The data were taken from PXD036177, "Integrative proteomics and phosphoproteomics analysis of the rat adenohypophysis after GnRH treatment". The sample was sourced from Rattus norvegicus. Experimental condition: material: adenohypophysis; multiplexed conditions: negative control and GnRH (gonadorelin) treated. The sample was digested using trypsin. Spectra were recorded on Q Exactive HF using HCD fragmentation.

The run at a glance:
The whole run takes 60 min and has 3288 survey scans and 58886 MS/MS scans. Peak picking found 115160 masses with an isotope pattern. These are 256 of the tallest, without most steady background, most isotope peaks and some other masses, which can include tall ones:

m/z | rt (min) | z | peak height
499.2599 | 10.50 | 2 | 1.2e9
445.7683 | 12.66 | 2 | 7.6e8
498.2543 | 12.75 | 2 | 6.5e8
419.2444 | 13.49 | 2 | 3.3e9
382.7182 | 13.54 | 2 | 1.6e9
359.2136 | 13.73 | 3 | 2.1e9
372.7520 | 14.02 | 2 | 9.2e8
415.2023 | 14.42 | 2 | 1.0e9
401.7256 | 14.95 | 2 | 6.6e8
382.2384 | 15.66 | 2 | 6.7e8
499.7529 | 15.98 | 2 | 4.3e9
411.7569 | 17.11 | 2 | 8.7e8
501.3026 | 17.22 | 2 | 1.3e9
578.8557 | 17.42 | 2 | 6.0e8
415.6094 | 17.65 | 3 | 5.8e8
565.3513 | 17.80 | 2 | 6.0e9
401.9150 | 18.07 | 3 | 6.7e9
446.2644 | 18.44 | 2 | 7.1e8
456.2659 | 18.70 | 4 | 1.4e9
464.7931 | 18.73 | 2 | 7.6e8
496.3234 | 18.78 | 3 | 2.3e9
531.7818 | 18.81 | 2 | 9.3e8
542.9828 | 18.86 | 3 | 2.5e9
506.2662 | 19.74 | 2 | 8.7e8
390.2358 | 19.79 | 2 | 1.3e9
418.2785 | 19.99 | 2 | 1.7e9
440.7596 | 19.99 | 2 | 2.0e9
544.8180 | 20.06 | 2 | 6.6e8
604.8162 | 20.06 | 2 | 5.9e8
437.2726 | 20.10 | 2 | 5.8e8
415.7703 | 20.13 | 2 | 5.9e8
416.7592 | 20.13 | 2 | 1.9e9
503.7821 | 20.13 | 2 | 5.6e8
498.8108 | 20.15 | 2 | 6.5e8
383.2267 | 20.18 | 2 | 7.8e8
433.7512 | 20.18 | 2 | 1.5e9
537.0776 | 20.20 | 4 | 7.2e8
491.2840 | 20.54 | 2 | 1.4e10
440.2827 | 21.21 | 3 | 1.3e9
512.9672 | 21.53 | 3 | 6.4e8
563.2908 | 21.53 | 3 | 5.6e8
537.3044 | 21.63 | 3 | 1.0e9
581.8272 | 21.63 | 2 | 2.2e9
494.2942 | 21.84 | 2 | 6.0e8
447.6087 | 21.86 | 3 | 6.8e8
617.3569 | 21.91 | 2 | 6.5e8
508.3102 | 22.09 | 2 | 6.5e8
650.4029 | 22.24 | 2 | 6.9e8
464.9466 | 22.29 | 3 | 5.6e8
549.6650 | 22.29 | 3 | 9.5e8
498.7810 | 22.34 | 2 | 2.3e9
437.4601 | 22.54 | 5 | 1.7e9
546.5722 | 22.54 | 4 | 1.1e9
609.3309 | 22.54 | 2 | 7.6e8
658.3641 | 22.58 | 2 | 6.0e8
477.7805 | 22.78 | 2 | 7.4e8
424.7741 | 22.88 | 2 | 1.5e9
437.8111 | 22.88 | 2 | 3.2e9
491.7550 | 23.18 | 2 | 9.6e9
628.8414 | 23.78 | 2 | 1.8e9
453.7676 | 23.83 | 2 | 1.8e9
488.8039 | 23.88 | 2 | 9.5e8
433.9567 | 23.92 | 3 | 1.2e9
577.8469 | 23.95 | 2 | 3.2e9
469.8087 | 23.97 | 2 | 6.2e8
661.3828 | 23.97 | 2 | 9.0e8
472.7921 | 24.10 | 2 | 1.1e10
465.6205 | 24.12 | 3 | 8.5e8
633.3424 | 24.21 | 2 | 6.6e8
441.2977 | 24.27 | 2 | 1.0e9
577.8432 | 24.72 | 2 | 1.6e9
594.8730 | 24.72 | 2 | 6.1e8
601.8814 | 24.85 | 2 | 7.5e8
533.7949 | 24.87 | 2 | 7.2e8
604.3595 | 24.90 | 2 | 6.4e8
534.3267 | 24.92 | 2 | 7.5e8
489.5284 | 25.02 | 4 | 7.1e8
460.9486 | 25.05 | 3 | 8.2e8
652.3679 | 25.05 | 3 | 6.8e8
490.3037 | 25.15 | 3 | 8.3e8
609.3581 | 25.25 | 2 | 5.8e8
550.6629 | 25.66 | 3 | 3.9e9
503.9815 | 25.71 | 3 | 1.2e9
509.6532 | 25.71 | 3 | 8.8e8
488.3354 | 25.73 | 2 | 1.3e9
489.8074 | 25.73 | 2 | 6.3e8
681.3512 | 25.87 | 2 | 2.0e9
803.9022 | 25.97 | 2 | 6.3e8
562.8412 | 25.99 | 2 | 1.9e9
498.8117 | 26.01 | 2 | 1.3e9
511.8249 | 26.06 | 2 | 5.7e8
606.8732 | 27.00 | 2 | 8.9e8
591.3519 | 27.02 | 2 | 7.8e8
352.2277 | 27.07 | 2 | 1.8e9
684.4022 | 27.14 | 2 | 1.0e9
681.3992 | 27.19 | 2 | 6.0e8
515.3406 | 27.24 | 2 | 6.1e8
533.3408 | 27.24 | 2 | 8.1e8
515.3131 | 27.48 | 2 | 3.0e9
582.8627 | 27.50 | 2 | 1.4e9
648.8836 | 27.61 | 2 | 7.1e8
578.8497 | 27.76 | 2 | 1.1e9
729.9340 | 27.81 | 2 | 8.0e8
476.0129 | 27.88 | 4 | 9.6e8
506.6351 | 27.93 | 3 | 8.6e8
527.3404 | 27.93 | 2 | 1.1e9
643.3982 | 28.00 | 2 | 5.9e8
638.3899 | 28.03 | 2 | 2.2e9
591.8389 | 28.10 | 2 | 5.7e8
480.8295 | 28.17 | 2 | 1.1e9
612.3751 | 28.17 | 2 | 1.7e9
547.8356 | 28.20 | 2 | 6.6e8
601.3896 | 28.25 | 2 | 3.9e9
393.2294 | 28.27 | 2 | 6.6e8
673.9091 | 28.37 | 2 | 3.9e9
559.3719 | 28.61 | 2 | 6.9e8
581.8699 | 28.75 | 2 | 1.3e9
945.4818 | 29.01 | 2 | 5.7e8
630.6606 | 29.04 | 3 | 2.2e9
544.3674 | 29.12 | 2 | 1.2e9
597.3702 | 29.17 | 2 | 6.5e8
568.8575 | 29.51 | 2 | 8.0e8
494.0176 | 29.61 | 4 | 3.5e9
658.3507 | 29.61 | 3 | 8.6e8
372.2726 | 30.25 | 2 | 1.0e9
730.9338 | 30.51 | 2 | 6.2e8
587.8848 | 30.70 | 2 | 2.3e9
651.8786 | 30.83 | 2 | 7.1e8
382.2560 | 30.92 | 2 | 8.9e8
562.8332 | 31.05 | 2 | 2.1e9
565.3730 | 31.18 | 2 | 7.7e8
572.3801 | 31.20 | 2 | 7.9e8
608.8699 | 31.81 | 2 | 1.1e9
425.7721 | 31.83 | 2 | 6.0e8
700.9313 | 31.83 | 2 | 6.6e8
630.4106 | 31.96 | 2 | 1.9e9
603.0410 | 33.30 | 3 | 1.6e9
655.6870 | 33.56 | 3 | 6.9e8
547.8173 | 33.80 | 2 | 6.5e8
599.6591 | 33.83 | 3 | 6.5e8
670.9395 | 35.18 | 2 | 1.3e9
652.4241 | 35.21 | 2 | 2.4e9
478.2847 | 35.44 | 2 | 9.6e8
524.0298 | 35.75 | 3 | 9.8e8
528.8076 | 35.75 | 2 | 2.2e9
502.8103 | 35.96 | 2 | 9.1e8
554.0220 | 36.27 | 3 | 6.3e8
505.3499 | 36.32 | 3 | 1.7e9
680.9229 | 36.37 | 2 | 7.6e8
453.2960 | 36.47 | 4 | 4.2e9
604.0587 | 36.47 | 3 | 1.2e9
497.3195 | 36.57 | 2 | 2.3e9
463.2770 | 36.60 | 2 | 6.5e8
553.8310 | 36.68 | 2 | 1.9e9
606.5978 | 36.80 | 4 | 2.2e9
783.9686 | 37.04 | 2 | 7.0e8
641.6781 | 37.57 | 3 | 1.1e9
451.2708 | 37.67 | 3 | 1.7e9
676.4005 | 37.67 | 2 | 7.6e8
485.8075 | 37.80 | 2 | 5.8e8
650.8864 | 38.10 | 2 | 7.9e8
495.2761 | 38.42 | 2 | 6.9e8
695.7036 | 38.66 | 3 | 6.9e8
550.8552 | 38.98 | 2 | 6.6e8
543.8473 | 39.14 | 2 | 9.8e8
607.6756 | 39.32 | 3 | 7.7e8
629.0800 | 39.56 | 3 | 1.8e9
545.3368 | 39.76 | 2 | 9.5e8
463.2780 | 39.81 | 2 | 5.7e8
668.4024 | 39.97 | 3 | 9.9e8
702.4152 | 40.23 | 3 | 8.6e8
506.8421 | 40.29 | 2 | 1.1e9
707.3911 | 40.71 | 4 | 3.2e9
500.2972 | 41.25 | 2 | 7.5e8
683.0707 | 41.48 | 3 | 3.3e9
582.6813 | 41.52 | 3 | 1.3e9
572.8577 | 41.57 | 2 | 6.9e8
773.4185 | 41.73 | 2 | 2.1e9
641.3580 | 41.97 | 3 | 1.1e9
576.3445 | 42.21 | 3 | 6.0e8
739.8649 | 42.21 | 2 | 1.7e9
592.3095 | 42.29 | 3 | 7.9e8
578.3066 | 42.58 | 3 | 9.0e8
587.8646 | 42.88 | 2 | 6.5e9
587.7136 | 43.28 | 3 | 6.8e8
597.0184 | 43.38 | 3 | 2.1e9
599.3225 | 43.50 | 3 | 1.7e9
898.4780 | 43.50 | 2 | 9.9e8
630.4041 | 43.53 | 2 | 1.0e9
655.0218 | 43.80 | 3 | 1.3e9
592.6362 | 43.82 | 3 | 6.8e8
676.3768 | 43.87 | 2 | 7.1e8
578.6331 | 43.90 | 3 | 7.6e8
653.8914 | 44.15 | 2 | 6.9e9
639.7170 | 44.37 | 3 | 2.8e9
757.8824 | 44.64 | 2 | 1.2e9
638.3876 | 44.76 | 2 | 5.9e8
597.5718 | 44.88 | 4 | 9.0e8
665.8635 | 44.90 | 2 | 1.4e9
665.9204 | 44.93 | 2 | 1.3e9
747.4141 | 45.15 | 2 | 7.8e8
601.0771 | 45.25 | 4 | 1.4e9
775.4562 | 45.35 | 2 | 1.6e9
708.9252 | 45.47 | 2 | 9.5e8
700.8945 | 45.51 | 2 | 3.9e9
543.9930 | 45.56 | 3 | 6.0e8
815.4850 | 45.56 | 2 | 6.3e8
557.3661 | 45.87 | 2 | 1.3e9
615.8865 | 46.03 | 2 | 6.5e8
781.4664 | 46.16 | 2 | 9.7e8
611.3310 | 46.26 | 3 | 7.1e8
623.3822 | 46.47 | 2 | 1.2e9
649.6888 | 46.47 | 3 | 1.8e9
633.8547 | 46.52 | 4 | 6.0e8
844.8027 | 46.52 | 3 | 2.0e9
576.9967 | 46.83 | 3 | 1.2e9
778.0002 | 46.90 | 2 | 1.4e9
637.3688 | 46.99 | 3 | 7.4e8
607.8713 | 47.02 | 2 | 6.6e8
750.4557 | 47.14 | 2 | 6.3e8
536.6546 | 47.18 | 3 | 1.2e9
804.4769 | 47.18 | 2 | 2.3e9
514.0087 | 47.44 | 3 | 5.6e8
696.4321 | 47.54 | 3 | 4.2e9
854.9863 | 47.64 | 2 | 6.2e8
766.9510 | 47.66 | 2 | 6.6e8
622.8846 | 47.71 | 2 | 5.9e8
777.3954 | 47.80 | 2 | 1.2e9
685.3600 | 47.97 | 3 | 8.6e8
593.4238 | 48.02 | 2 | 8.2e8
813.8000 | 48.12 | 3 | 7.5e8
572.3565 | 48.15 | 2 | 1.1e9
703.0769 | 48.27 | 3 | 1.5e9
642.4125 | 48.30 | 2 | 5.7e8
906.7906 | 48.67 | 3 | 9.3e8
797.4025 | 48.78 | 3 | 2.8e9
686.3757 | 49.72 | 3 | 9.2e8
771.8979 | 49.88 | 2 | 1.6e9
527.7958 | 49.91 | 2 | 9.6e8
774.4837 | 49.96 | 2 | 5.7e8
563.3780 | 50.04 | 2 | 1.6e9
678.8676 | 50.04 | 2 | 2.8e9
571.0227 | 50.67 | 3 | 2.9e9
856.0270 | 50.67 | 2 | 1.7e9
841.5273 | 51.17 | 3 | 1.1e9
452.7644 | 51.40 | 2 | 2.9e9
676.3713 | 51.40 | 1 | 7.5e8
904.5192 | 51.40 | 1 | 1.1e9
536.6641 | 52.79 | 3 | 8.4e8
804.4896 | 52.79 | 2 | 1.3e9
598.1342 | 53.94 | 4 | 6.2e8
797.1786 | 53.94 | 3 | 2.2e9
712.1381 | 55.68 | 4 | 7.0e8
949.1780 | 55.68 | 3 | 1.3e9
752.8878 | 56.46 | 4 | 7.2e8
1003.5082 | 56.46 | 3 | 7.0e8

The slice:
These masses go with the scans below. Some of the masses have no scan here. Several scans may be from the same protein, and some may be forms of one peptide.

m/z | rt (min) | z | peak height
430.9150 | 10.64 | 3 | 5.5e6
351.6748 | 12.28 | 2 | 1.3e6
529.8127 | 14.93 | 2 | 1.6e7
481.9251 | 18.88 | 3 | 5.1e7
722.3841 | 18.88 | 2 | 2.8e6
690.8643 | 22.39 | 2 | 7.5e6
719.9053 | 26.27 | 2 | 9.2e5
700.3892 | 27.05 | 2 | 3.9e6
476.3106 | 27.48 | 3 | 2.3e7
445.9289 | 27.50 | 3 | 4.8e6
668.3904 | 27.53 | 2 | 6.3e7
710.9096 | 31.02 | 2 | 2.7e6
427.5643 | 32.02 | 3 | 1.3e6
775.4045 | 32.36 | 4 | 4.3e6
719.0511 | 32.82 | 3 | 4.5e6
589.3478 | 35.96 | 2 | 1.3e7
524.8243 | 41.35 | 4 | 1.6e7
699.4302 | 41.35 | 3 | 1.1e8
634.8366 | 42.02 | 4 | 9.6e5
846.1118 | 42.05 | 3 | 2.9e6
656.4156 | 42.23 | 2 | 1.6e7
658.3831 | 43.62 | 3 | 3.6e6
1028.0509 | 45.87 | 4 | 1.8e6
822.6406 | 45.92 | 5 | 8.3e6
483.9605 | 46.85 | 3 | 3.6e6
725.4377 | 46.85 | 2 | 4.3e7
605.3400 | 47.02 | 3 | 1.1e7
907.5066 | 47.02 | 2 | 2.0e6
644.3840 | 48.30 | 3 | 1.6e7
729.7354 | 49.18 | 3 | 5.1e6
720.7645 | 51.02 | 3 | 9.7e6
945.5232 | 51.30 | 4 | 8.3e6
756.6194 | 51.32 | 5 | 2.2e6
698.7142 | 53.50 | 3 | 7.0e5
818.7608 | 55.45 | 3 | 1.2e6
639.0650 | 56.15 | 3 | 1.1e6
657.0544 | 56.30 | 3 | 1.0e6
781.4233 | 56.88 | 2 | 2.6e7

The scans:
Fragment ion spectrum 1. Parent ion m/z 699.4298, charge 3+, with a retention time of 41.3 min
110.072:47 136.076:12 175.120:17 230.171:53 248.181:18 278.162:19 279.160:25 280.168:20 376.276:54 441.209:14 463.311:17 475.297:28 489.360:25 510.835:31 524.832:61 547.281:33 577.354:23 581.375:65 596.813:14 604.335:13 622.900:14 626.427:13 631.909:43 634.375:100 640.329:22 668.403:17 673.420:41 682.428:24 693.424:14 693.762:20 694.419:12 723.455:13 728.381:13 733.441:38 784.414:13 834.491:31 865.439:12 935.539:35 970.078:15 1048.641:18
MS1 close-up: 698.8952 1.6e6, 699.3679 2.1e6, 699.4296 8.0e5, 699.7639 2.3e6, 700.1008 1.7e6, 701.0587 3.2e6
Proposed peptide: [TMT6plex]-K[TMT6plex]FTNVLTTVGSNK[TMT6plex] (confident)
Annotated peaks: {"tag ion": 230.17, "y1": 376.28, "b4^2+": 475.30, "b5^2+": 524.83, "y3": 577.35, "b6^2+": 581.38, "b7-H2O^2+": 622.90, "y4": 634.38, "b8-H2O^2+": 673.42, "b8^2+": 682.43, "precursor-H2O^3+": 693.42, "precursor-NH3^3+": 693.76, "y5": 733.44, "y6": 834.49, "y7": 935.54, "precursor^2+": 1048.64}

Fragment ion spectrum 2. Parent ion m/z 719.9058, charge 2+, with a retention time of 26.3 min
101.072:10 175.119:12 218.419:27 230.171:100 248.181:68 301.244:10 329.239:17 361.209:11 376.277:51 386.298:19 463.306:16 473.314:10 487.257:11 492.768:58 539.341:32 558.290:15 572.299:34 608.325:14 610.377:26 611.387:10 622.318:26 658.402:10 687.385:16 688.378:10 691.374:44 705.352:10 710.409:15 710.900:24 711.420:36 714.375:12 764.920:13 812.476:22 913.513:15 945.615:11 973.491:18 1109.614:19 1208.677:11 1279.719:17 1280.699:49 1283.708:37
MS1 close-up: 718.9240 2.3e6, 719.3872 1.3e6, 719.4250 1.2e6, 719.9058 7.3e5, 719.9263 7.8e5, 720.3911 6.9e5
Proposed peptide: [TMT6plex]-MESQLSASK[TMT6plex] (possible)
Annotated peaks: {"immonium Q": 101.07, "tag ion": 230.17, "b1": 361.21, "y1": 376.28, "y2": 463.31, "b4": 705.35, "precursor-H2O^2+": 710.90}

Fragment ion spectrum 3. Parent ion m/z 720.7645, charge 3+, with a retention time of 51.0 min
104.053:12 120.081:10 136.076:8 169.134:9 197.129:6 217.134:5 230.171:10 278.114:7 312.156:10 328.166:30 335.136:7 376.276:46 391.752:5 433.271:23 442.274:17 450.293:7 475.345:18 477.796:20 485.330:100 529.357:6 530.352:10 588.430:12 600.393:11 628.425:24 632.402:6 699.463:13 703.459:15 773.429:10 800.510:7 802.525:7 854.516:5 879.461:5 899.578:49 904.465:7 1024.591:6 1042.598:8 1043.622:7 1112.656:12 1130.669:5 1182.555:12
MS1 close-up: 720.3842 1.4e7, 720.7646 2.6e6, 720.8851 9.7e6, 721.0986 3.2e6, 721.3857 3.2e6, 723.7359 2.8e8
Proposed peptide: [TMT6plex]-ISGLVTTAASMPVDIVK[TMT6plex] (confident)
Annotated peaks: {"immonium M": 104.05, "tag ion": 230.17, "int(PVD)": 312.16, "y1": 376.28, "y6^2+": 450.29, "y2": 475.35, "y3": 588.43, "b4": 600.39, "b5": 699.46, "y4": 703.46, "b6": 800.51, "y5": 802.53, "y6": 899.58, "b10-H2O": 1112.66, "b10": 1130.67}

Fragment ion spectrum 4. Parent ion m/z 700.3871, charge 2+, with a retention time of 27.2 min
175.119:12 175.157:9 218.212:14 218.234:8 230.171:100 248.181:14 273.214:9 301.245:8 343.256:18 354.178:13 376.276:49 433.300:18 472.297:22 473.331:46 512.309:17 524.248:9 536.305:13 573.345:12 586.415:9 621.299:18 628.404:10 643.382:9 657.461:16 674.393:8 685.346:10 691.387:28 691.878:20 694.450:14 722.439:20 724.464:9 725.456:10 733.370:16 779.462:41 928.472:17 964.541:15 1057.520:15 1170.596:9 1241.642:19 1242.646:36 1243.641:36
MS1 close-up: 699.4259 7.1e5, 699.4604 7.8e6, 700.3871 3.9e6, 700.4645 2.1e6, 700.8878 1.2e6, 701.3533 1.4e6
Proposed peptide: [TMT6plex]-LETQYC[Carbamidomethyl]K[TMT6plex] (confident)
Annotated peaks: {"tag ion": 230.17, "b1": 343.26, "y1": 376.28, "b2": 472.30, "y2": 536.31, "b3": 573.35, "precursor-H2O^2+": 691.39, "precursor-NH3^2+": 691.88, "y5": 928.47, "y6": 1057.52}

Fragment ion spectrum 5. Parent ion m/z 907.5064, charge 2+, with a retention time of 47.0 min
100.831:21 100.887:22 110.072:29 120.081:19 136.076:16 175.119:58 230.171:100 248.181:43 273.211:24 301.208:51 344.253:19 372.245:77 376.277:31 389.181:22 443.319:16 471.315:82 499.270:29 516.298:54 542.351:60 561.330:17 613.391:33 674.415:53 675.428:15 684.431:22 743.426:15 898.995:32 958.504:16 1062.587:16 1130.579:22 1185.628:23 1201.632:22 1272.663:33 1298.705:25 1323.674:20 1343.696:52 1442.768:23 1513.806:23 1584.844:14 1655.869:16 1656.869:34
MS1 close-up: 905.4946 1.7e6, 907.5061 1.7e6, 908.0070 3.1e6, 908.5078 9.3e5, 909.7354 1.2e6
Proposed peptide: [TMT6plex]-AAVAAANC[Carbamidomethyl]INIPLMR (confident)
Annotated peaks: {"y1": 175.12, "tag ion": 230.17, "a1": 273.21, "b1": 301.21, "a2": 344.25, "b2": 372.25, "a3": 443.32, "b3": 471.32, "y4-NH3": 499.27, "y4": 516.30, "b4": 542.35, "b5": 613.39, "b6": 684.43, "y6": 743.43, "precursor-NH3^2+": 899.00, "b8": 958.50, "y9": 1130.58, "b10": 1185.63, "y10": 1201.63, "y11": 1272.66, "b11": 1298.71, "y12": 1343.70, "y13": 1442.77, "y14": 1513.81}

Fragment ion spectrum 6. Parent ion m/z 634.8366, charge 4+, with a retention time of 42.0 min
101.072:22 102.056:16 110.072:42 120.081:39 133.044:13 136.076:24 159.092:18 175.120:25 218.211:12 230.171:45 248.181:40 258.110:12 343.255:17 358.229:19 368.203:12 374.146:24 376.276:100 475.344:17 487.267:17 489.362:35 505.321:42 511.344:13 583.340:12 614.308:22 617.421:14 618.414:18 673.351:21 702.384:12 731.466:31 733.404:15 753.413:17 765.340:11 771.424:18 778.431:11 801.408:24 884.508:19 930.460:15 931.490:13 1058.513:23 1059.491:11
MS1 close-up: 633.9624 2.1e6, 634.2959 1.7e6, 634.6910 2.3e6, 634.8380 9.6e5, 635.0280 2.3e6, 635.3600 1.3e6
Proposed peptide: [TMT6plex]-QPQTSLPGTEQFSGAC[Carbamidomethyl]LEK[TMT6plex] (probable)
Annotated peaks: {"immonium Q": 101.07, "immonium E": 102.06, "immonium F": 120.08, "immonium C(cam)": 133.04, "tag ion": 230.17, "b1": 358.23, "y1": 376.28, "y2": 505.32, "b3": 583.34, "y3": 618.41, "b5-H2O": 753.41, "b5": 771.42, "y4": 778.43, "b6": 884.51}

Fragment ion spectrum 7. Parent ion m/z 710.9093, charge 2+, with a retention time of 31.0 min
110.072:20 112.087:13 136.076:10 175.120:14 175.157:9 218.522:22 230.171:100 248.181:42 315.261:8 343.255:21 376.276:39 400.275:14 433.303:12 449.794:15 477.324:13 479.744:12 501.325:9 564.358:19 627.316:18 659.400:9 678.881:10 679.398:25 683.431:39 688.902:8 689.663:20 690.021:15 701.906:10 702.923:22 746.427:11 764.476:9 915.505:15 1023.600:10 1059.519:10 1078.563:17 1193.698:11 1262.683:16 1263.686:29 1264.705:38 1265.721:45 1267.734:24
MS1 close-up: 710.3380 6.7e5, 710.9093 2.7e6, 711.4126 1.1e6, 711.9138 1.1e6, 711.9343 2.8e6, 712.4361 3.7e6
Proposed peptide: [TMT6plex]-LYSTYSTK[TMT6plex] (confident)
Annotated peaks: {"immonium Y": 136.08, "tag ion": 230.17, "a1": 315.26, "b1": 343.26, "y1": 376.28, "y2": 477.32, "y3": 564.36, "precursor-H2O^2+": 701.91, "y6": 915.51, "y7": 1078.56}

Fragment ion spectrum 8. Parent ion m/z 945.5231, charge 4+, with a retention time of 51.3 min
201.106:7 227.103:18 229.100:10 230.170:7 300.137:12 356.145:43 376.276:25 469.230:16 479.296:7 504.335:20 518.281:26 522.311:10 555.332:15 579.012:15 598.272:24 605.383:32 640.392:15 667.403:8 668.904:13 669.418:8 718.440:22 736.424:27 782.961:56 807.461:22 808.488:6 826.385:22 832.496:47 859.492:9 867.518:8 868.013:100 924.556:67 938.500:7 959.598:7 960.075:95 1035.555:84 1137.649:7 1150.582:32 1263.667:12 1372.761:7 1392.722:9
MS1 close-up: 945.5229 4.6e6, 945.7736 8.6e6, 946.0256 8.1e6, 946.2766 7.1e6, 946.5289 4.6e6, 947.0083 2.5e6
Proposed peptide: [TMT6plex]-K[TMT6plex]GPAPELQGVEVALAPEELELDPMAMTQK[TMT6plex] (confident)
Annotated peaks: {"int(PM-CO)": 201.11, "int(PE)": 227.10, "int(PM)": 229.10, "tag ion": 230.17, "int(PMA)": 300.14, "int(PEE)": 356.15, "y1": 376.28, "int(PEEL)": 469.23, "y2": 504.34, "y7^2+": 518.28, "int(PEELE)": 598.27, "y3": 605.38, "b8^2+": 640.39, "b9^2+": 668.90, "b10^2+": 718.44, "y4": 736.42, "b11^2+": 782.96, "y5": 807.46, "b12^2+": 832.50, "b13-NH3^2+": 859.49, "b13^2+": 868.01, "b14^2+": 924.56, "y6": 938.50, "b15^2+": 960.08, "y7": 1035.56, "b18^2+": 1137.65, "y8": 1150.58, "y9": 1263.67, "b22^2+": 1372.76, "y10": 1392.72}

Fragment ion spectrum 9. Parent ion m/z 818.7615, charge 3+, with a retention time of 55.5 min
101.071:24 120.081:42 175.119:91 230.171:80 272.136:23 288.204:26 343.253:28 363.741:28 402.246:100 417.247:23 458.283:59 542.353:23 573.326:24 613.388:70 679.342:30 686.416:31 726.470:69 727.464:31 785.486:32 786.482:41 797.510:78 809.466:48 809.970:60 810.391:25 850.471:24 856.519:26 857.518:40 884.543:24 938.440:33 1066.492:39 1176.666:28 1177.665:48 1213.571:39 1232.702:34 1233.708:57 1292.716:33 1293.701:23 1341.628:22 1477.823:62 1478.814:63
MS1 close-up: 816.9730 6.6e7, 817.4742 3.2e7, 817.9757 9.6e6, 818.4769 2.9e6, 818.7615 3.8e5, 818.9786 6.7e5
Proposed peptide: [TMT6plex]-LQAALASTQQFQQMFDELR (confident)
Annotated peaks: {"immonium Q": 101.07, "immonium F": 120.08, "y1": 175.12, "tag ion": 230.17, "y2": 288.20, "b1": 343.25, "y3": 417.25, "b3": 542.35, "b4": 613.39, "y5": 679.34, "b5": 726.47, "b6": 797.51, "y6": 810.39, "b7": 884.54, "y7": 938.44, "y8": 1066.49, "y9": 1213.57, "y10": 1341.63}

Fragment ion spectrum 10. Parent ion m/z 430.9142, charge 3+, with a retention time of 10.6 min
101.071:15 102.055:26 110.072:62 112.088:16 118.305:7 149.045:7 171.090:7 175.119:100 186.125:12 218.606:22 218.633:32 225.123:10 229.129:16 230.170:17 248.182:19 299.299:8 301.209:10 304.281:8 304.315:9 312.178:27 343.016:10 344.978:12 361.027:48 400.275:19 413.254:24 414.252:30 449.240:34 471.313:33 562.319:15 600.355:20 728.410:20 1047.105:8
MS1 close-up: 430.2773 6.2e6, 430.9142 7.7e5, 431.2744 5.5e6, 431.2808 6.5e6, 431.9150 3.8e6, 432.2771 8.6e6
Proposed peptide: [TMT6plex]-AVAEQLHHR isolated at M+1 (probable)
Annotated peaks: {"immonium Q": 101.07, "immonium E": 102.06, "immonium H": 110.07, "immonium R-NH3": 112.09, "y1": 175.12, "y3^2+": 225.12, "tag ion": 230.17, "b1": 301.21, "y2": 312.18, "b2": 400.28, "y3": 449.24, "b3": 471.31, "y4": 562.32, "b4": 600.36, "b5": 728.41}

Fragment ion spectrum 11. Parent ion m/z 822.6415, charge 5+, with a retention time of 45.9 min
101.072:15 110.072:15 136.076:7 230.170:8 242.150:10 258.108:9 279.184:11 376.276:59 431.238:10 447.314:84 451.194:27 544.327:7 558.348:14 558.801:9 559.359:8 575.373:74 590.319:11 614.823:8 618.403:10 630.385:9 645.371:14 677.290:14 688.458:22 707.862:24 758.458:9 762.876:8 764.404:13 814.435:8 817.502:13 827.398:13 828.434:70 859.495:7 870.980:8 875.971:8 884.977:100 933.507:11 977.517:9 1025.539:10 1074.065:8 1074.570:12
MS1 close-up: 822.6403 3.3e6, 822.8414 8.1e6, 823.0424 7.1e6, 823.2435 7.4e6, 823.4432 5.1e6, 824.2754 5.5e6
Proposed peptide: [Acetyl]-AAEHPEPPK[TMT6plex]GELQLPPPPPPGHYGAWAAQELQAK[TMT6plex] (probable)
Annotated peaks: {"immonium Q": 101.07, "immonium H": 110.07, "immonium Y": 136.08, "tag ion": 230.17, "int(LQ)": 242.15, "int(QE)": 258.11, "y1": 376.28, "y2": 447.31, "b4": 451.19, "int(K[TMT6plex]GE)": 544.33, "y3-NH3": 558.35, "y3": 575.37, "b14^3+": 590.32, "b6": 677.29, "y4": 688.46, "b11^2+": 707.86, "b12^2+": 764.40, "y5": 817.50, "b13^2+": 828.43, "b14-H2O^2+": 875.97, "b14^2+": 884.98, "b15^2+": 933.51, "y17^2+": 1025.54, "y18^2+": 1074.07, "y18^2+ 13C": 1074.57}

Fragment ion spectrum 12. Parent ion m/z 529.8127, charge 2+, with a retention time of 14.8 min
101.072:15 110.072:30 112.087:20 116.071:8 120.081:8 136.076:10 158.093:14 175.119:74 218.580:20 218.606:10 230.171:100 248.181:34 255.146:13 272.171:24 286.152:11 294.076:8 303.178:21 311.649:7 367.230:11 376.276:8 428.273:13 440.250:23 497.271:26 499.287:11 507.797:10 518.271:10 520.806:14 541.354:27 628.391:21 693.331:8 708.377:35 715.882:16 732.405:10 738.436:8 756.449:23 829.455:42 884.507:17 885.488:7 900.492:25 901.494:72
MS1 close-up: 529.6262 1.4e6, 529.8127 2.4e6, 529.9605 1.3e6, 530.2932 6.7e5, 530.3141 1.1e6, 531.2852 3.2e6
Proposed peptide: [TMT6plex]-PTLSQQR (confident)
Annotated peaks: {"immonium Q": 101.07, "immonium R-NH3": 112.09, "y1-NH3": 158.09, "y1": 175.12, "tag ion": 230.17, "y2-NH3": 286.15, "y2": 303.18, "b2": 428.27, "y4": 518.27, "precursor-H2O^2+": 520.81, "b3": 541.35, "b4": 628.39, "y6": 732.41, "b5-H2O": 738.44, "b5": 756.45, "b6": 884.51}

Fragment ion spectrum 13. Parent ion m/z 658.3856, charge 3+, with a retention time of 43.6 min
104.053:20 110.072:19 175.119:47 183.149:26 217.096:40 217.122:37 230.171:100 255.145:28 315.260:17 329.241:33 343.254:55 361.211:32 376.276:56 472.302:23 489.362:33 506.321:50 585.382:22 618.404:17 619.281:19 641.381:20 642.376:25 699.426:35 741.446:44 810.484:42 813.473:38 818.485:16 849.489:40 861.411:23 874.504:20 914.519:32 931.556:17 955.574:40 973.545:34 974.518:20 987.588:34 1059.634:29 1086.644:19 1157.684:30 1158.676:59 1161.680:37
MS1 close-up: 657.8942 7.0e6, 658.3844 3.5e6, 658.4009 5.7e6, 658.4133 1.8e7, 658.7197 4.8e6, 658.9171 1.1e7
Proposed peptide: [TMT6plex]-EIINNTPLGSSELK[TMT6plex] (confident)
Annotated peaks: {"tag ion": 230.17, "y1": 376.28, "b2": 472.30, "y2": 489.36, "b3": 585.38, "y3": 618.40, "b4": 699.43, "b5": 813.47, "y6": 849.49, "b6": 914.52, "y8": 1059.63}

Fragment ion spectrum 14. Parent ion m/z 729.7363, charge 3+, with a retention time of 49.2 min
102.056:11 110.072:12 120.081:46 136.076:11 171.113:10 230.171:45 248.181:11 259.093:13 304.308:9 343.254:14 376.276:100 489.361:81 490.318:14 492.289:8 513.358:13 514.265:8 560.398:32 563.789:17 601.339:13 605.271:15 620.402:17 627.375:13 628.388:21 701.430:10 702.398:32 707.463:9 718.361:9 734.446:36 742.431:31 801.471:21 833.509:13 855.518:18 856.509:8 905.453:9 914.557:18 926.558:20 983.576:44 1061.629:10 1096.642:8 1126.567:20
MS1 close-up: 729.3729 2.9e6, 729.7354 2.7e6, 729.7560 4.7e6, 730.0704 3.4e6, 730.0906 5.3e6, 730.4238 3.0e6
Proposed peptide: [TMT6plex]-LFPDVLFPADSEHNK[TMT6plex] (confident)
Annotated peaks: {"immonium E": 102.06, "immonium H": 110.07, "immonium F": 120.08, "tag ion": 230.17, "b1": 343.25, "y1": 376.28, "b2": 490.32, "y8^2+": 563.79, "y3": 627.38, "b4": 702.40, "b5": 801.47, "b6": 914.56, "b7": 1061.63, "y8": 1126.57}

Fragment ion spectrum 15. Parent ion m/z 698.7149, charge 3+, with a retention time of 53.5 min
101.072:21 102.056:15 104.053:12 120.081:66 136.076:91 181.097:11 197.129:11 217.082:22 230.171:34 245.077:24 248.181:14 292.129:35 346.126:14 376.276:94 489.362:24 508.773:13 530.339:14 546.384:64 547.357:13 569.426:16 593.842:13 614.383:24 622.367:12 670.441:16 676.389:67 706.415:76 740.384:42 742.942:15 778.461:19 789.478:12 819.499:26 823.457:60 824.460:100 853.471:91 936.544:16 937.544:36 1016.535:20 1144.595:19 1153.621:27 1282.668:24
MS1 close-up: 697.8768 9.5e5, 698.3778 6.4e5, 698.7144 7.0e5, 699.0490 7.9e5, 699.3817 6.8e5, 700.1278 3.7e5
Proposed peptide: [TMT6plex]-M[Oxidation]SYLLYQMLC[Carbamidomethyl]GIK[TMT6plex] (confident)
Annotated peaks: {"immonium Q": 101.07, "immonium M": 104.05, "immonium Y": 136.08, "tag ion": 230.17, "int(YQ)": 292.13, "y1": 376.28, "y2": 489.36, "y3": 546.38, "b4-CH4SO": 676.39, "y4": 706.42, "b4": 740.38, "b5-CH4SO": 789.48, "y5": 819.50, "b5": 853.47, "b6": 1016.54, "b7": 1144.60}

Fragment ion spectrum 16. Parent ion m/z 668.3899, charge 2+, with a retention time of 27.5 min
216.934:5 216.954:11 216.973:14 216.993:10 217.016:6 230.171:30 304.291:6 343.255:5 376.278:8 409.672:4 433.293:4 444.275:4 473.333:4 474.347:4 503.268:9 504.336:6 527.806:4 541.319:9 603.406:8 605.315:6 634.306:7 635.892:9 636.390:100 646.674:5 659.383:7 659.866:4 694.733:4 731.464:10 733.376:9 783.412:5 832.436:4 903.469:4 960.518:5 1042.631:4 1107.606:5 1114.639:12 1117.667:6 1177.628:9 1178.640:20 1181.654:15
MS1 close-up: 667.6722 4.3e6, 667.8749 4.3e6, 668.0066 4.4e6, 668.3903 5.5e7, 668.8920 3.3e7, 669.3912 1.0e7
Proposed peptide: [TMT6plex]-GSEMVVAGK[TMT6plex] (confident)
Annotated peaks: {"tag ion": 230.17, "y1": 376.28, "y2": 433.29, "b3": 503.27, "y3": 504.34, "y4": 603.41, "b4": 634.31, "precursor-H2O^2+": 659.38, "precursor-NH3^2+": 659.87, "b5": 733.38, "b6": 832.44, "b7": 903.47, "b8": 960.52}

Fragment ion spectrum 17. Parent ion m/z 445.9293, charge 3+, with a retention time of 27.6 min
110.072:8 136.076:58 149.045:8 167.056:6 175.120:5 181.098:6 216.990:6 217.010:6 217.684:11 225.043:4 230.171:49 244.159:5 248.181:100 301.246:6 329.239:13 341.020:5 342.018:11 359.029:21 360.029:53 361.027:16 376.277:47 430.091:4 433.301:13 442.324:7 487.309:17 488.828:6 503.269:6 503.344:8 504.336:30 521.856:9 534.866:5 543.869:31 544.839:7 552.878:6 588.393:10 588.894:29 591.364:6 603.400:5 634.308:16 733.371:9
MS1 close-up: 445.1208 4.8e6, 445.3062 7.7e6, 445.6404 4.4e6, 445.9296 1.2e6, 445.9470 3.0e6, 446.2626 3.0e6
Same neutral mass as scan 16, at another charge and at about the same time. Recurring here: that scan's b3, b4, b5, y1, y2, y3 and y4.
Proposed peptide: [TMT6plex]-GSEMVVAGK[TMT6plex] (confident)
Annotated peaks: {"tag ion": 230.17, "y3-NH3^2+": 244.16, "y1": 376.28, "y2": 433.30, "y3-NH3": 487.31, "b3": 503.27, "y3": 504.34, "y4": 603.40, "b4": 634.31, "b5": 733.37}

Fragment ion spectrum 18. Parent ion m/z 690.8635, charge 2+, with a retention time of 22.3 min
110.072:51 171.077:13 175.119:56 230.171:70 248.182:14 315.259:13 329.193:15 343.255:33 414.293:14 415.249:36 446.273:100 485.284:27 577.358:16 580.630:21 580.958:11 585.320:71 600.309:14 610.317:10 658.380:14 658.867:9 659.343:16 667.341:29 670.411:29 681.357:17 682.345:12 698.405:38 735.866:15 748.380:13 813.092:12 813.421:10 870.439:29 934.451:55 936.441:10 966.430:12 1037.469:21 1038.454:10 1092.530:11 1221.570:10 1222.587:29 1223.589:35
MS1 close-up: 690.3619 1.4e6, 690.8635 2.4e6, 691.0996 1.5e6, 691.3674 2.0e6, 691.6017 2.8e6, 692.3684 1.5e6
Proposed peptide: [TMT6plex]-LASC[Carbamidomethyl]SADGTIR isolated at M+1 (confident)
Annotated peaks: {"y1": 175.12, "tag ion": 230.17, "a1": 315.26, "b1": 343.26, "b2": 414.29, "y4": 446.27, "precursor-H2O^2+": 681.36, "b5": 748.38, "b7": 934.45, "y9": 966.43, "y10": 1037.47, "b9": 1092.53}

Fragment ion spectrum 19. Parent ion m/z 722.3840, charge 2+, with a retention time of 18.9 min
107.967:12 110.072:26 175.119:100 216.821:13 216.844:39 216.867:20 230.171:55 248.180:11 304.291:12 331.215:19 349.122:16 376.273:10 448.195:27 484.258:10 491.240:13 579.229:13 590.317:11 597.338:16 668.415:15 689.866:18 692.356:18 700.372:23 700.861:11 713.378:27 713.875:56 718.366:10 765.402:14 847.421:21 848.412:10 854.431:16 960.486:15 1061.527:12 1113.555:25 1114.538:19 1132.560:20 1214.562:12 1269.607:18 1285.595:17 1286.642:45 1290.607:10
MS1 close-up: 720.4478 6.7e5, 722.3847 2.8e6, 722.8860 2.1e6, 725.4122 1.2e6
Proposed peptide: [TMT6plex]-TC[Carbamidomethyl]VQEITAHR (confident)
Annotated peaks: {"immonium H": 110.07, "y1": 175.12, "b1": 331.22, "y4": 484.26, "b2": 491.24, "b3": 590.32, "y5": 597.34, "b4-H2O": 700.37, "precursor-H2O^2+": 713.38, "precursor-NH3^2+": 713.88, "b4": 718.37, "b5": 847.42, "y7": 854.43, "b6": 960.49, "b7": 1061.53, "y9": 1113.56, "b8": 1132.56}

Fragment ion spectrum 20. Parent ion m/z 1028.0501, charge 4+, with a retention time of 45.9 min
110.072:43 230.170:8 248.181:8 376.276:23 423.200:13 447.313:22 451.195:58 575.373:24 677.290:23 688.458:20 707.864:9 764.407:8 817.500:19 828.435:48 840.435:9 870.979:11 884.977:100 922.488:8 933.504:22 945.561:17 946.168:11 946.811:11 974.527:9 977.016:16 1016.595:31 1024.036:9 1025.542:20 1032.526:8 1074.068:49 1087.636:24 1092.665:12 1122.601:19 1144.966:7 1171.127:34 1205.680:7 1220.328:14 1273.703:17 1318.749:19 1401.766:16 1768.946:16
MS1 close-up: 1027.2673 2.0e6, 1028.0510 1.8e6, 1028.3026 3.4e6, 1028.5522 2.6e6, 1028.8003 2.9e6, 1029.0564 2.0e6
The same neutral mass as scan 11, at another charge and at about the same time. Recurring here: scan 11's b15^2+, y1, y2, y3, y4, y5, y17^2+ and y18^2+.
Proposed peptide: [Acetyl]-AAEHPEPPK[TMT6plex]GELQLPPPPPPGHYGAWAAQELQAK[TMT6plex] (confident)
Annotated peaks: {"immonium H": 110.07, "tag ion": 230.17, "y1": 376.28, "a4": 423.20, "y2": 447.31, "b4": 451.20, "y3": 575.37, "b6": 677.29, "y4": 688.46, "b11^2+": 707.86, "b12^2+": 764.41, "y5": 817.50, "b13^2+": 828.44, "b14^2+": 884.98, "b24^3+": 922.49, "b15^2+": 933.50, "y6": 945.56, "b25^3+": 946.17, "y16^2+": 977.02, "y7": 1016.60, "y17^2+": 1025.54, "y18^2+": 1074.07, "y8": 1087.64, "y19^2+": 1122.60, "y28^3+": 1144.97, "y20^2+": 1171.13, "y30^3+": 1220.33, "y9": 1273.70, "y11": 1401.77, "b14": 1768.95}

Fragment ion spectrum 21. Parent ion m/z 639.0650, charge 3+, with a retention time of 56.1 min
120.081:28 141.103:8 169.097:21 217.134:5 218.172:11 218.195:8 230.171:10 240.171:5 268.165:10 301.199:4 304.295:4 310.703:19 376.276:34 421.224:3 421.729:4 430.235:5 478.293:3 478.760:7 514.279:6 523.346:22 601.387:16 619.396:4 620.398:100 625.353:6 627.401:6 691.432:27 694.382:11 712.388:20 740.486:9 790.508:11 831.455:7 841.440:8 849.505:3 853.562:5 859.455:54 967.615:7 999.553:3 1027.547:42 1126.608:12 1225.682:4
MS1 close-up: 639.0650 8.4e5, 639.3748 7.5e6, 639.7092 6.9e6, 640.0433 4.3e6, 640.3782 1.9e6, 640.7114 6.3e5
Proposed peptide: [TMT6plex]-NIIGLLNVFTPQK[TMT6plex] (confident)
Annotated peaks: {"immonium F": 120.08, "tag ion": 230.17, "y3^2+": 301.20, "y1": 376.28, "y3": 601.39, "b4": 627.40, "b5": 740.49, "y5": 849.51, "b6": 853.56, "b7": 967.62}

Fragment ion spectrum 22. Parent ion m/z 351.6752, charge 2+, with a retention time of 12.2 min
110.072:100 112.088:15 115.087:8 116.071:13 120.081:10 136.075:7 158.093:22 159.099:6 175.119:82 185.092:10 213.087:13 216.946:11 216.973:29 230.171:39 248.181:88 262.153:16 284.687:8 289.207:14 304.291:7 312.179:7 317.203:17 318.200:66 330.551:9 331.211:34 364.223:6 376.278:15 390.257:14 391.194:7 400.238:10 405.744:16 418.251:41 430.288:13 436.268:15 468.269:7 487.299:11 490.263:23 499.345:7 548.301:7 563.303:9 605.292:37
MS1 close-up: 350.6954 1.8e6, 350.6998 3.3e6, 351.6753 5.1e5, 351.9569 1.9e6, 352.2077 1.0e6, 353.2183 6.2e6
Proposed peptide: none found

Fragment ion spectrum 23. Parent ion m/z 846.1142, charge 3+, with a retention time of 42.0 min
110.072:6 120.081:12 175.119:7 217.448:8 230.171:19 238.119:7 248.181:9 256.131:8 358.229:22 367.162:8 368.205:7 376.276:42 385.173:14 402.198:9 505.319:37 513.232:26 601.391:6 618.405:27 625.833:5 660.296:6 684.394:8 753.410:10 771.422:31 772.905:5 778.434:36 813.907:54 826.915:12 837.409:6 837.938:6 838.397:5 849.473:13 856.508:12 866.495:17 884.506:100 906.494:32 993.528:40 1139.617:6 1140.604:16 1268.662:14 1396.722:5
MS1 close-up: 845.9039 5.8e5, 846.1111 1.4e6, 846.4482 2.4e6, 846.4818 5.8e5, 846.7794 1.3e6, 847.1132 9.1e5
The same neutral mass as scan 6, at another charge and at about the same time. The peaks in common include that scan's b1, b5, b6, y1, y2, y3 and y4.
Proposed peptide: [TMT6plex]-QPQTSLPGTEQFSGAC[Carbamidomethyl]LEK[TMT6plex] (confident)
Annotated peaks: {"immonium F": 120.08, "tag ion": 230.17, "int(PGT-H2O)": 238.12, "int(PGT)": 256.13, "b1": 358.23, "y1": 376.28, "int(PGTE)": 385.17, "y2": 505.32, "int(PGTEQ)": 513.23, "y3": 618.41, "int(PGTEQF)": 660.30, "b4": 684.39, "b5-H2O": 753.41, "b5": 771.42, "y4": 778.43, "y13^2+": 826.92, "y5": 849.47, "a6": 856.51, "b6-H2O": 866.50, "b6": 884.51, "y6": 906.49, "y7": 993.53, "b9": 1139.62, "y8": 1140.60, "b10": 1268.66, "b11": 1396.72}

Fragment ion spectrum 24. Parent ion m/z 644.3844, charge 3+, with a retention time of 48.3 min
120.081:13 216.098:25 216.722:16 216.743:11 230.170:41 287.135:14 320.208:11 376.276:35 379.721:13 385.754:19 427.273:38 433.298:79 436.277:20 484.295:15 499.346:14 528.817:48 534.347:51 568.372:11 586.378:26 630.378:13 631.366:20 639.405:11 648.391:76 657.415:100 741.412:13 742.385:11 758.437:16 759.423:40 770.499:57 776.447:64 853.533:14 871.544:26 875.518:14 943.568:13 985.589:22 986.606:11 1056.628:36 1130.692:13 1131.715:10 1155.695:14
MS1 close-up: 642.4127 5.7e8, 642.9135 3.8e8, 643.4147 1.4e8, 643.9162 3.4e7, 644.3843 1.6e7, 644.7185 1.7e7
Proposed peptide: [TMT6plex]-GVLSALTNAVQNTGK[TMT6plex] (confident)
Annotated peaks: {"int(TN)": 216.10, "tag ion": 230.17, "int(TNA)": 287.14, "y1": 376.28, "y5-H2O^2+": 379.72, "y2": 433.30, "b3": 499.35, "y3": 534.35, "b4-H2O": 568.37, "b4": 586.38, "y4-H2O": 630.38, "y4-NH3": 631.37, "b5-H2O": 639.41, "y4": 648.39, "b5": 657.42, "y5-H2O": 758.44, "y5-NH3": 759.42, "b6": 770.50, "y5": 776.45, "b7-H2O": 853.53, "b7": 871.54, "y6": 875.52, "b8": 985.59, "b9": 1056.63, "b10": 1155.70}

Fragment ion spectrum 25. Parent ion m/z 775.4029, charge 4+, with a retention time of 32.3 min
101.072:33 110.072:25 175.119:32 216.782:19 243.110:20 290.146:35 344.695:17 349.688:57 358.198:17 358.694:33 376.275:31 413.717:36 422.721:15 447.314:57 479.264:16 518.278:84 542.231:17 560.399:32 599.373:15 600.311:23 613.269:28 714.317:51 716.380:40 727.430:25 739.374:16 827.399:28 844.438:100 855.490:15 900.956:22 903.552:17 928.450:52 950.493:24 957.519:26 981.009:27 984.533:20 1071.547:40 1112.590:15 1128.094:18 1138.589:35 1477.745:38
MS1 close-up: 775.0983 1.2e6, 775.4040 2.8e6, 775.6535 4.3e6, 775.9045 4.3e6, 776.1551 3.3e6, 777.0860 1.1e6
Proposed peptide: [TMT6plex]-GSSGPTQINQVVSHPNQPLTITAHDDR (confident)
Annotated peaks: {"immonium Q": 101.07, "immonium H": 110.07, "y1": 175.12, "int(NQ)": 243.11, "y2": 290.15, "b4": 518.28, "y4": 542.23, "y5": 613.27, "y6": 714.32, "b6": 716.38, "y13^2+": 739.37, "y7": 827.40, "b7": 844.44, "y16^2+": 900.96, "y8": 928.45, "y17^2+": 950.49, "b8": 957.52, "b17^2+": 981.01, "y20^2+": 1128.09, "y10": 1138.59, "y13": 1477.75}

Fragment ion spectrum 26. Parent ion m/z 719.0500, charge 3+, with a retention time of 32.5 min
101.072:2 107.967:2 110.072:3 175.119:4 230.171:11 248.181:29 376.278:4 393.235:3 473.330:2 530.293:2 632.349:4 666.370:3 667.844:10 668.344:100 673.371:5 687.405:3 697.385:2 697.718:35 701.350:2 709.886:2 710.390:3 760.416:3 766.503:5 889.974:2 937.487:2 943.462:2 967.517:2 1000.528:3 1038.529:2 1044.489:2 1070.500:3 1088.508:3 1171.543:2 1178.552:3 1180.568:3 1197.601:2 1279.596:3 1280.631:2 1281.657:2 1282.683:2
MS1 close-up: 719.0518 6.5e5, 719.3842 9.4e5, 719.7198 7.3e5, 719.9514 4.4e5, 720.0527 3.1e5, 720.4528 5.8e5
Proposed peptide: [TMT6plex]-M[Oxidation]GTAVPRPPQDMGQLGVR (possible)
Annotated peaks: {"immonium Q": 101.07, "y1": 175.12, "tag ion": 230.17, "b10-NH3^2+": 632.35, "y12-H2O^2+": 668.34, "precursor-CH4SO^3+": 697.72, "y7": 760.42, "y17^2+": 889.97, "y11-NH3": 1180.57, "y11": 1197.60}

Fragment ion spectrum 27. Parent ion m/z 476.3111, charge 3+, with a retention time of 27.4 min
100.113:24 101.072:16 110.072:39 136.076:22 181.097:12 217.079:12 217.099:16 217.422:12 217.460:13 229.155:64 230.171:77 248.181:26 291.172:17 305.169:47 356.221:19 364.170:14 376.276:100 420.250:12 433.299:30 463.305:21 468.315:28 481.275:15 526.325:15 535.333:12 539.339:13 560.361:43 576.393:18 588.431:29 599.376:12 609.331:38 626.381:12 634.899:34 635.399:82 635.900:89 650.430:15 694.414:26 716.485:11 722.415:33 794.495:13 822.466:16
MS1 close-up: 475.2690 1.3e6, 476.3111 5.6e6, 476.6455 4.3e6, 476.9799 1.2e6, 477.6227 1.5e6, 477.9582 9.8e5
Proposed peptide: [TMT6plex]-VRPEQLVK[TMT6plex] (probable)
Annotated peaks: {"immonium Q": 101.07, "tag ion": 230.17, "b4^2+": 356.22, "y1": 376.28, "b5^2+": 420.25, "b2-NH3": 468.32, "b7^2+": 526.33, "y3": 588.43, "b4-NH3": 694.41, "y4": 716.49, "b5-NH3": 822.47}

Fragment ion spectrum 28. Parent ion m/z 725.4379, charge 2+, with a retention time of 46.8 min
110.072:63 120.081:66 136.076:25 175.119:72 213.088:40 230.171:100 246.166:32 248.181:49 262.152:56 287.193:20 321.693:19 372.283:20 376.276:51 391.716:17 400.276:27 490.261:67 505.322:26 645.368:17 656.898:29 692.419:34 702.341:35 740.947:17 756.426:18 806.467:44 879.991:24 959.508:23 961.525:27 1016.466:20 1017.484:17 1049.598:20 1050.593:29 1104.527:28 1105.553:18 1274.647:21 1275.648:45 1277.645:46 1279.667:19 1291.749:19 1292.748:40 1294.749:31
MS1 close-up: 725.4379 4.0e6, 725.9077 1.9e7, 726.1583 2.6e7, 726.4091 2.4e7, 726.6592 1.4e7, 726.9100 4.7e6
Proposed peptide: [TMT6plex]-GIYTGLSAGLLR (probable)
Annotated peaks: {"immonium Y": 136.08, "y1": 175.12, "tag ion": 230.17, "b1": 287.19, "a2": 372.28, "b2": 400.28, "b9": 1049.60, "y10": 1050.59}

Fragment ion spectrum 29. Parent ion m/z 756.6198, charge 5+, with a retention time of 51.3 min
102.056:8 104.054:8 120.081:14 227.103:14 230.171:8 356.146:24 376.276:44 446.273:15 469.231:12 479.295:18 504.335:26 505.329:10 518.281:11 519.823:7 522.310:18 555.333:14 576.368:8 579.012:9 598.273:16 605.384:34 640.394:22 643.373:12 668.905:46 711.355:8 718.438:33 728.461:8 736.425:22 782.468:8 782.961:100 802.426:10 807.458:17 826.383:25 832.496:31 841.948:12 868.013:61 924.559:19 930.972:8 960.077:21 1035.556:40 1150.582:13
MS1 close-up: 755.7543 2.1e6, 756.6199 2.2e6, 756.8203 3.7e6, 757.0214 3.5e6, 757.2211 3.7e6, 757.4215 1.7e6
Same neutral mass as scan 8, at another charge and at about the same time. Shared peaks include that scan's y1, y2, y3, y4, y5, y7, y7^2+ and y8.
Proposed peptide: [TMT6plex]-K[TMT6plex]GPAPELQGVEVALAPEELELDPMAMTQK[TMT6plex] (confident)
Annotated peaks: {"immonium E": 102.06, "immonium M": 104.05, "int(PE)": 227.10, "tag ion": 230.17, "int(PEE)": 356.15, "y1": 376.28, "int(PEEL)": 469.23, "y2": 504.34, "y7^2+": 518.28, "b6^2+": 519.82, "b7^2+": 576.37, "int(PEELE)": 598.27, "y3": 605.38, "b8^2+": 640.39, "b9^2+": 668.91, "int(PEELEL)": 711.36, "b10^2+": 718.44, "y4": 736.43, "b11^2+": 782.96, "y5": 807.46, "b12^2+": 832.50, "b13^2+": 868.01, "b14^2+": 924.56, "y14^2+": 930.97, "b15^2+": 960.08, "y7": 1035.56, "y8": 1150.58}

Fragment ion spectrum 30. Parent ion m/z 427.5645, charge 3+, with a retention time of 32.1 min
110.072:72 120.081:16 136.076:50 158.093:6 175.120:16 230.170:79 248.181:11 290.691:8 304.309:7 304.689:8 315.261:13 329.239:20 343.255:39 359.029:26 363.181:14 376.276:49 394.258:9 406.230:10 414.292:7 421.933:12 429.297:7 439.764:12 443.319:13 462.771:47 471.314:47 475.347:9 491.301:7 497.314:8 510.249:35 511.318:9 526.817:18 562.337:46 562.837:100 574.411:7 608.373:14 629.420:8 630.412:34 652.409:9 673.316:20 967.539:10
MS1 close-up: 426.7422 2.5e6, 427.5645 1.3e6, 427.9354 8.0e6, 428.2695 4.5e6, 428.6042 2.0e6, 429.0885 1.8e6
Proposed peptide: [TMT6plex]-LQHYFMGR (confident)
Annotated peaks: {"immonium H": 110.07, "immonium F": 120.08, "immonium Y": 136.08, "y1-NH3": 158.09, "y1": 175.12, "tag ion": 230.17, "b3^2+": 304.69, "a1": 315.26, "b1": 343.26, "y3": 363.18, "a2": 443.32, "b2": 471.31, "y4": 510.25, "b3": 608.37, "y5": 673.32}

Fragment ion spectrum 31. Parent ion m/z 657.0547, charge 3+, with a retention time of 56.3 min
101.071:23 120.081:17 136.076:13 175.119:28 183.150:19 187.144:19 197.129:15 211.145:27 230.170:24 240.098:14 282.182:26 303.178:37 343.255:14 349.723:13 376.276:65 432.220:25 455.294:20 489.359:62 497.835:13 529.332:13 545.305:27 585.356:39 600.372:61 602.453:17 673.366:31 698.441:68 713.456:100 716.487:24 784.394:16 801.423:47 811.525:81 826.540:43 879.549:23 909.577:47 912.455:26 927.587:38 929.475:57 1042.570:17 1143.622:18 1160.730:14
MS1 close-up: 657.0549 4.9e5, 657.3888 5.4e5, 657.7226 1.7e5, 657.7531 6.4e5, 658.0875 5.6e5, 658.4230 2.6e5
Proposed peptide: [TMT6plex]-LWALLTIQQQLEQR (confident)
Annotated peaks: {"immonium Q": 101.07, "y1": 175.12, "tag ion": 230.17, "y2": 303.18, "b1": 343.26, "y3": 432.22, "b2": 529.33, "y4": 545.31, "b3": 600.37, "y5": 673.37, "b4": 713.46, "y6-NH3": 784.39, "y6": 801.42, "b5": 826.54, "b6-H2O": 909.58, "y7-NH3": 912.46, "b6": 927.59, "y7": 929.48, "y8": 1042.57, "y9": 1143.62}
Further peaks fit a co-eluting peptide: [TMT6plex]-VAGQLLPLAYNLLK[TMT6plex] [z=3] - y1 376.28, y2 489.36, b4 585.36, b5 698.44, y4 716.49, b6 811.53, y5 879.55, y8 1160.73

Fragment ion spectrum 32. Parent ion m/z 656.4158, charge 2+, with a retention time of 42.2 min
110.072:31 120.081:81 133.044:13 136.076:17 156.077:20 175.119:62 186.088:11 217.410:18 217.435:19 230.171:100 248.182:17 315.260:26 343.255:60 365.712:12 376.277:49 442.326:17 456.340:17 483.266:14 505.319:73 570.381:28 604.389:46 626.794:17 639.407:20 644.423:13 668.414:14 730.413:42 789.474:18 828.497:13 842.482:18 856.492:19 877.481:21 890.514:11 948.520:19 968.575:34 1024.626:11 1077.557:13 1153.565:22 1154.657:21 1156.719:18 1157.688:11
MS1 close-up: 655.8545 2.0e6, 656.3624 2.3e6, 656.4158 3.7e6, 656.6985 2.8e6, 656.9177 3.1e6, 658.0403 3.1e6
Proposed peptide: [TMT6plex]-LLSTPSPVIR (confident)
Annotated peaks: {"y1": 175.12, "tag ion": 230.17, "a1": 315.26, "b1": 343.26, "b2": 456.34, "b4": 644.42, "y6": 668.41, "b6": 828.50, "y8": 856.49, "b8": 1024.63}

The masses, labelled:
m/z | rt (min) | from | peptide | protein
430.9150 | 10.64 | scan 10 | [TMT6plex]-AVAEQLHHR isolated at M+1 | Macf1
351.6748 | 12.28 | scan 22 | unknown | -
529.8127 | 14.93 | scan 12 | [TMT6plex]-PTLSQQR | Itih4
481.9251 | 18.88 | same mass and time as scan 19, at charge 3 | [TMT6plex]-TC[Carbamidomethyl]VQEITAHR | Strn4
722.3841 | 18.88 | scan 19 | [TMT6plex]-TC[Carbamidomethyl]VQEITAHR | Strn4
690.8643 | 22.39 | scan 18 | [TMT6plex]-LASC[Carbamidomethyl]SADGTIR isolated at M+1 | Strn4
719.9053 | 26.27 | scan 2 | [TMT6plex]-MESQLSASK[TMT6plex] (uncertain) | Macf1, if the peptide is right
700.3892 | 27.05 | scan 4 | [TMT6plex]-LETQYC[Carbamidomethyl]K[TMT6plex] | Macf1
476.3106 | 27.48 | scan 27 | [TMT6plex]-VRPEQLVK[TMT6plex] | Itih4
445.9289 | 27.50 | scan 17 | [TMT6plex]-GSEMVVAGK[TMT6plex] | Itih4
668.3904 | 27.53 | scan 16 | [TMT6plex]-GSEMVVAGK[TMT6plex] | Itih4
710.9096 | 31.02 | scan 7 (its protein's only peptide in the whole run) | [TMT6plex]-LYSTYSTK[TMT6plex] | Gpld1 (rests on one peptide)
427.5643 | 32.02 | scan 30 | [TMT6plex]-LQHYFMGR | Iqcb1
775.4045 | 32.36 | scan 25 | [TMT6plex]-GSSGPTQINQVVSHPNQPLTITAHDDR | Strn4
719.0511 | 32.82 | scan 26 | [TMT6plex]-M[Oxidation]GTAVPRPPQDMGQLGVR (uncertain) | Sf3b2, if the peptide is right
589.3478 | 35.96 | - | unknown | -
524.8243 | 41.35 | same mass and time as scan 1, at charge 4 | [TMT6plex]-K[TMT6plex]FTNVLTTVGSNK[TMT6plex] | Fam114a1
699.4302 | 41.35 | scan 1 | [TMT6plex]-K[TMT6plex]FTNVLTTVGSNK[TMT6plex] | Fam114a1
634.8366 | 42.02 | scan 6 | [TMT6plex]-QPQTSLPGTEQFSGAC[Carbamidomethyl]LEK[TMT6plex] | Macf1
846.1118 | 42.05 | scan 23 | [TMT6plex]-QPQTSLPGTEQFSGAC[Carbamidomethyl]LEK[TMT6plex] | Macf1
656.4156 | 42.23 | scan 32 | [TMT6plex]-LLSTPSPVIR | Iqcb1
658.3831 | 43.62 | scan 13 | [TMT6plex]-EIINNTPLGSSELK[TMT6plex] | Iqcb1
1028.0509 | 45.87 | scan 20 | [Acetyl]-AAEHPEPPK[TMT6plex]GELQLPPPPPPGHYGAWAAQELQAK[TMT6plex] | Sf3b2
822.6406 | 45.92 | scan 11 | [Acetyl]-AAEHPEPPK[TMT6plex]GELQLPPPPPPGHYGAWAAQELQAK[TMT6plex] | Sf3b2
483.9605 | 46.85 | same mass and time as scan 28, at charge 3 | [TMT6plex]-GIYTGLSAGLLR | Slc25a11
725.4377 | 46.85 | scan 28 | [TMT6plex]-GIYTGLSAGLLR | Slc25a11
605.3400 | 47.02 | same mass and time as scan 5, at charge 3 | [TMT6plex]-AAVAAANC[Carbamidomethyl]INIPLMR | Sfxn3 (or a close relative)
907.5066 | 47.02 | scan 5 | [TMT6plex]-AAVAAANC[Carbamidomethyl]INIPLMR | Sfxn3 (or a close relative)
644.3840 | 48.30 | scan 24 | [TMT6plex]-GVLSALTNAVQNTGK[TMT6plex] | Fam114a1
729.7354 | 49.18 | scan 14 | [TMT6plex]-LFPDVLFPADSEHNK[TMT6plex] | Mapk8
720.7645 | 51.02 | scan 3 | [TMT6plex]-ISGLVTTAASMPVDIVK[TMT6plex] | Slc25a11
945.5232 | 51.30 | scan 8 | [TMT6plex]-K[TMT6plex]GPAPELQGVEVALAPEELELDPMAMTQK[TMT6plex] | Sf3b2
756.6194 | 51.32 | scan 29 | [TMT6plex]-K[TMT6plex]GPAPELQGVEVALAPEELELDPMAMTQK[TMT6plex] | Sf3b2
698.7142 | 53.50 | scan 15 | [TMT6plex]-M[Oxidation]SYLLYQMLC[Carbamidomethyl]GIK[TMT6plex] | Mapk8 (or a close relative)
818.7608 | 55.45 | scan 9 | [TMT6plex]-LQAALASTQQFQQMFDELR | Macf1
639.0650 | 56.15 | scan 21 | [TMT6plex]-NIIGLLNVFTPQK[TMT6plex] | Mapk8
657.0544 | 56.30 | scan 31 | [TMT6plex]-LWALLTIQQQLEQR | Itih4
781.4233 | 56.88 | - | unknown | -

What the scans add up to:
- Scans 1 and 24: 2 peptides of Family with sequence similarity 114, member A1 (Fam114a1, A0A8I5ZXD6). These scans cover residues 225-239 and 521-533 of its 586 residues.
- Scans 3 and 28: 2 peptides of Mitochondrial 2-oxoglutarate/malate carrier protein (Slc25a11, P97700). These scans cover residues 79-90 and 228-244 of its 314 residues.
- Scans 4, 6, 9, 10 and 23: 4 peptides of Microtubule-actin cross-linking factor 1 (Macf1, D3ZHV2). These scans cover residues 661-667, 1226-1234, 1701-1719 and 2726-2744 of its 5430 residues. Scan 2 may belong here too.
- Scans 8, 11, 20 and 29: 2 peptides of Splicing factor 3b, subunit 2 (Predicted), isoform CRA_a (Sf3b2, A6HZ38). These scans cover residues 2-35 and 798-826 of its 878 residues. Scan 26 may belong here too.
- Scans 12, 16, 17, 27 and 31: 4 peptides of Inter alpha-trypsin inhibitor, heavy chain 4 (Itih4, F7EYF5). These scans cover residues 163-170, 217-223, 488-496 and 547-560 of its 933 residues.
- Scans 13, 30 and 32: 3 peptides of IQ calmodulin-binding motif-containing protein 1 (Iqcb1, A0A8I5ZLP5). These scans cover residues 34-47, 218-227 and 490-497 of its 598 residues.
- Scans 14, 15 and 21: 3 peptides of Mitogen-activated protein kinase 8 (Mapk8, P49185). These scans cover residues 84-96, 128-140 and 274-288 of its 411 residues. 1 of the peptides could also come from a close relative.
- Scans 18, 19 and 25: 3 peptides of Striatin 4 (Strn4, A0A8I6AK86). These scans cover residues 565-575, 639-665 and 718-727 of its 759 residues.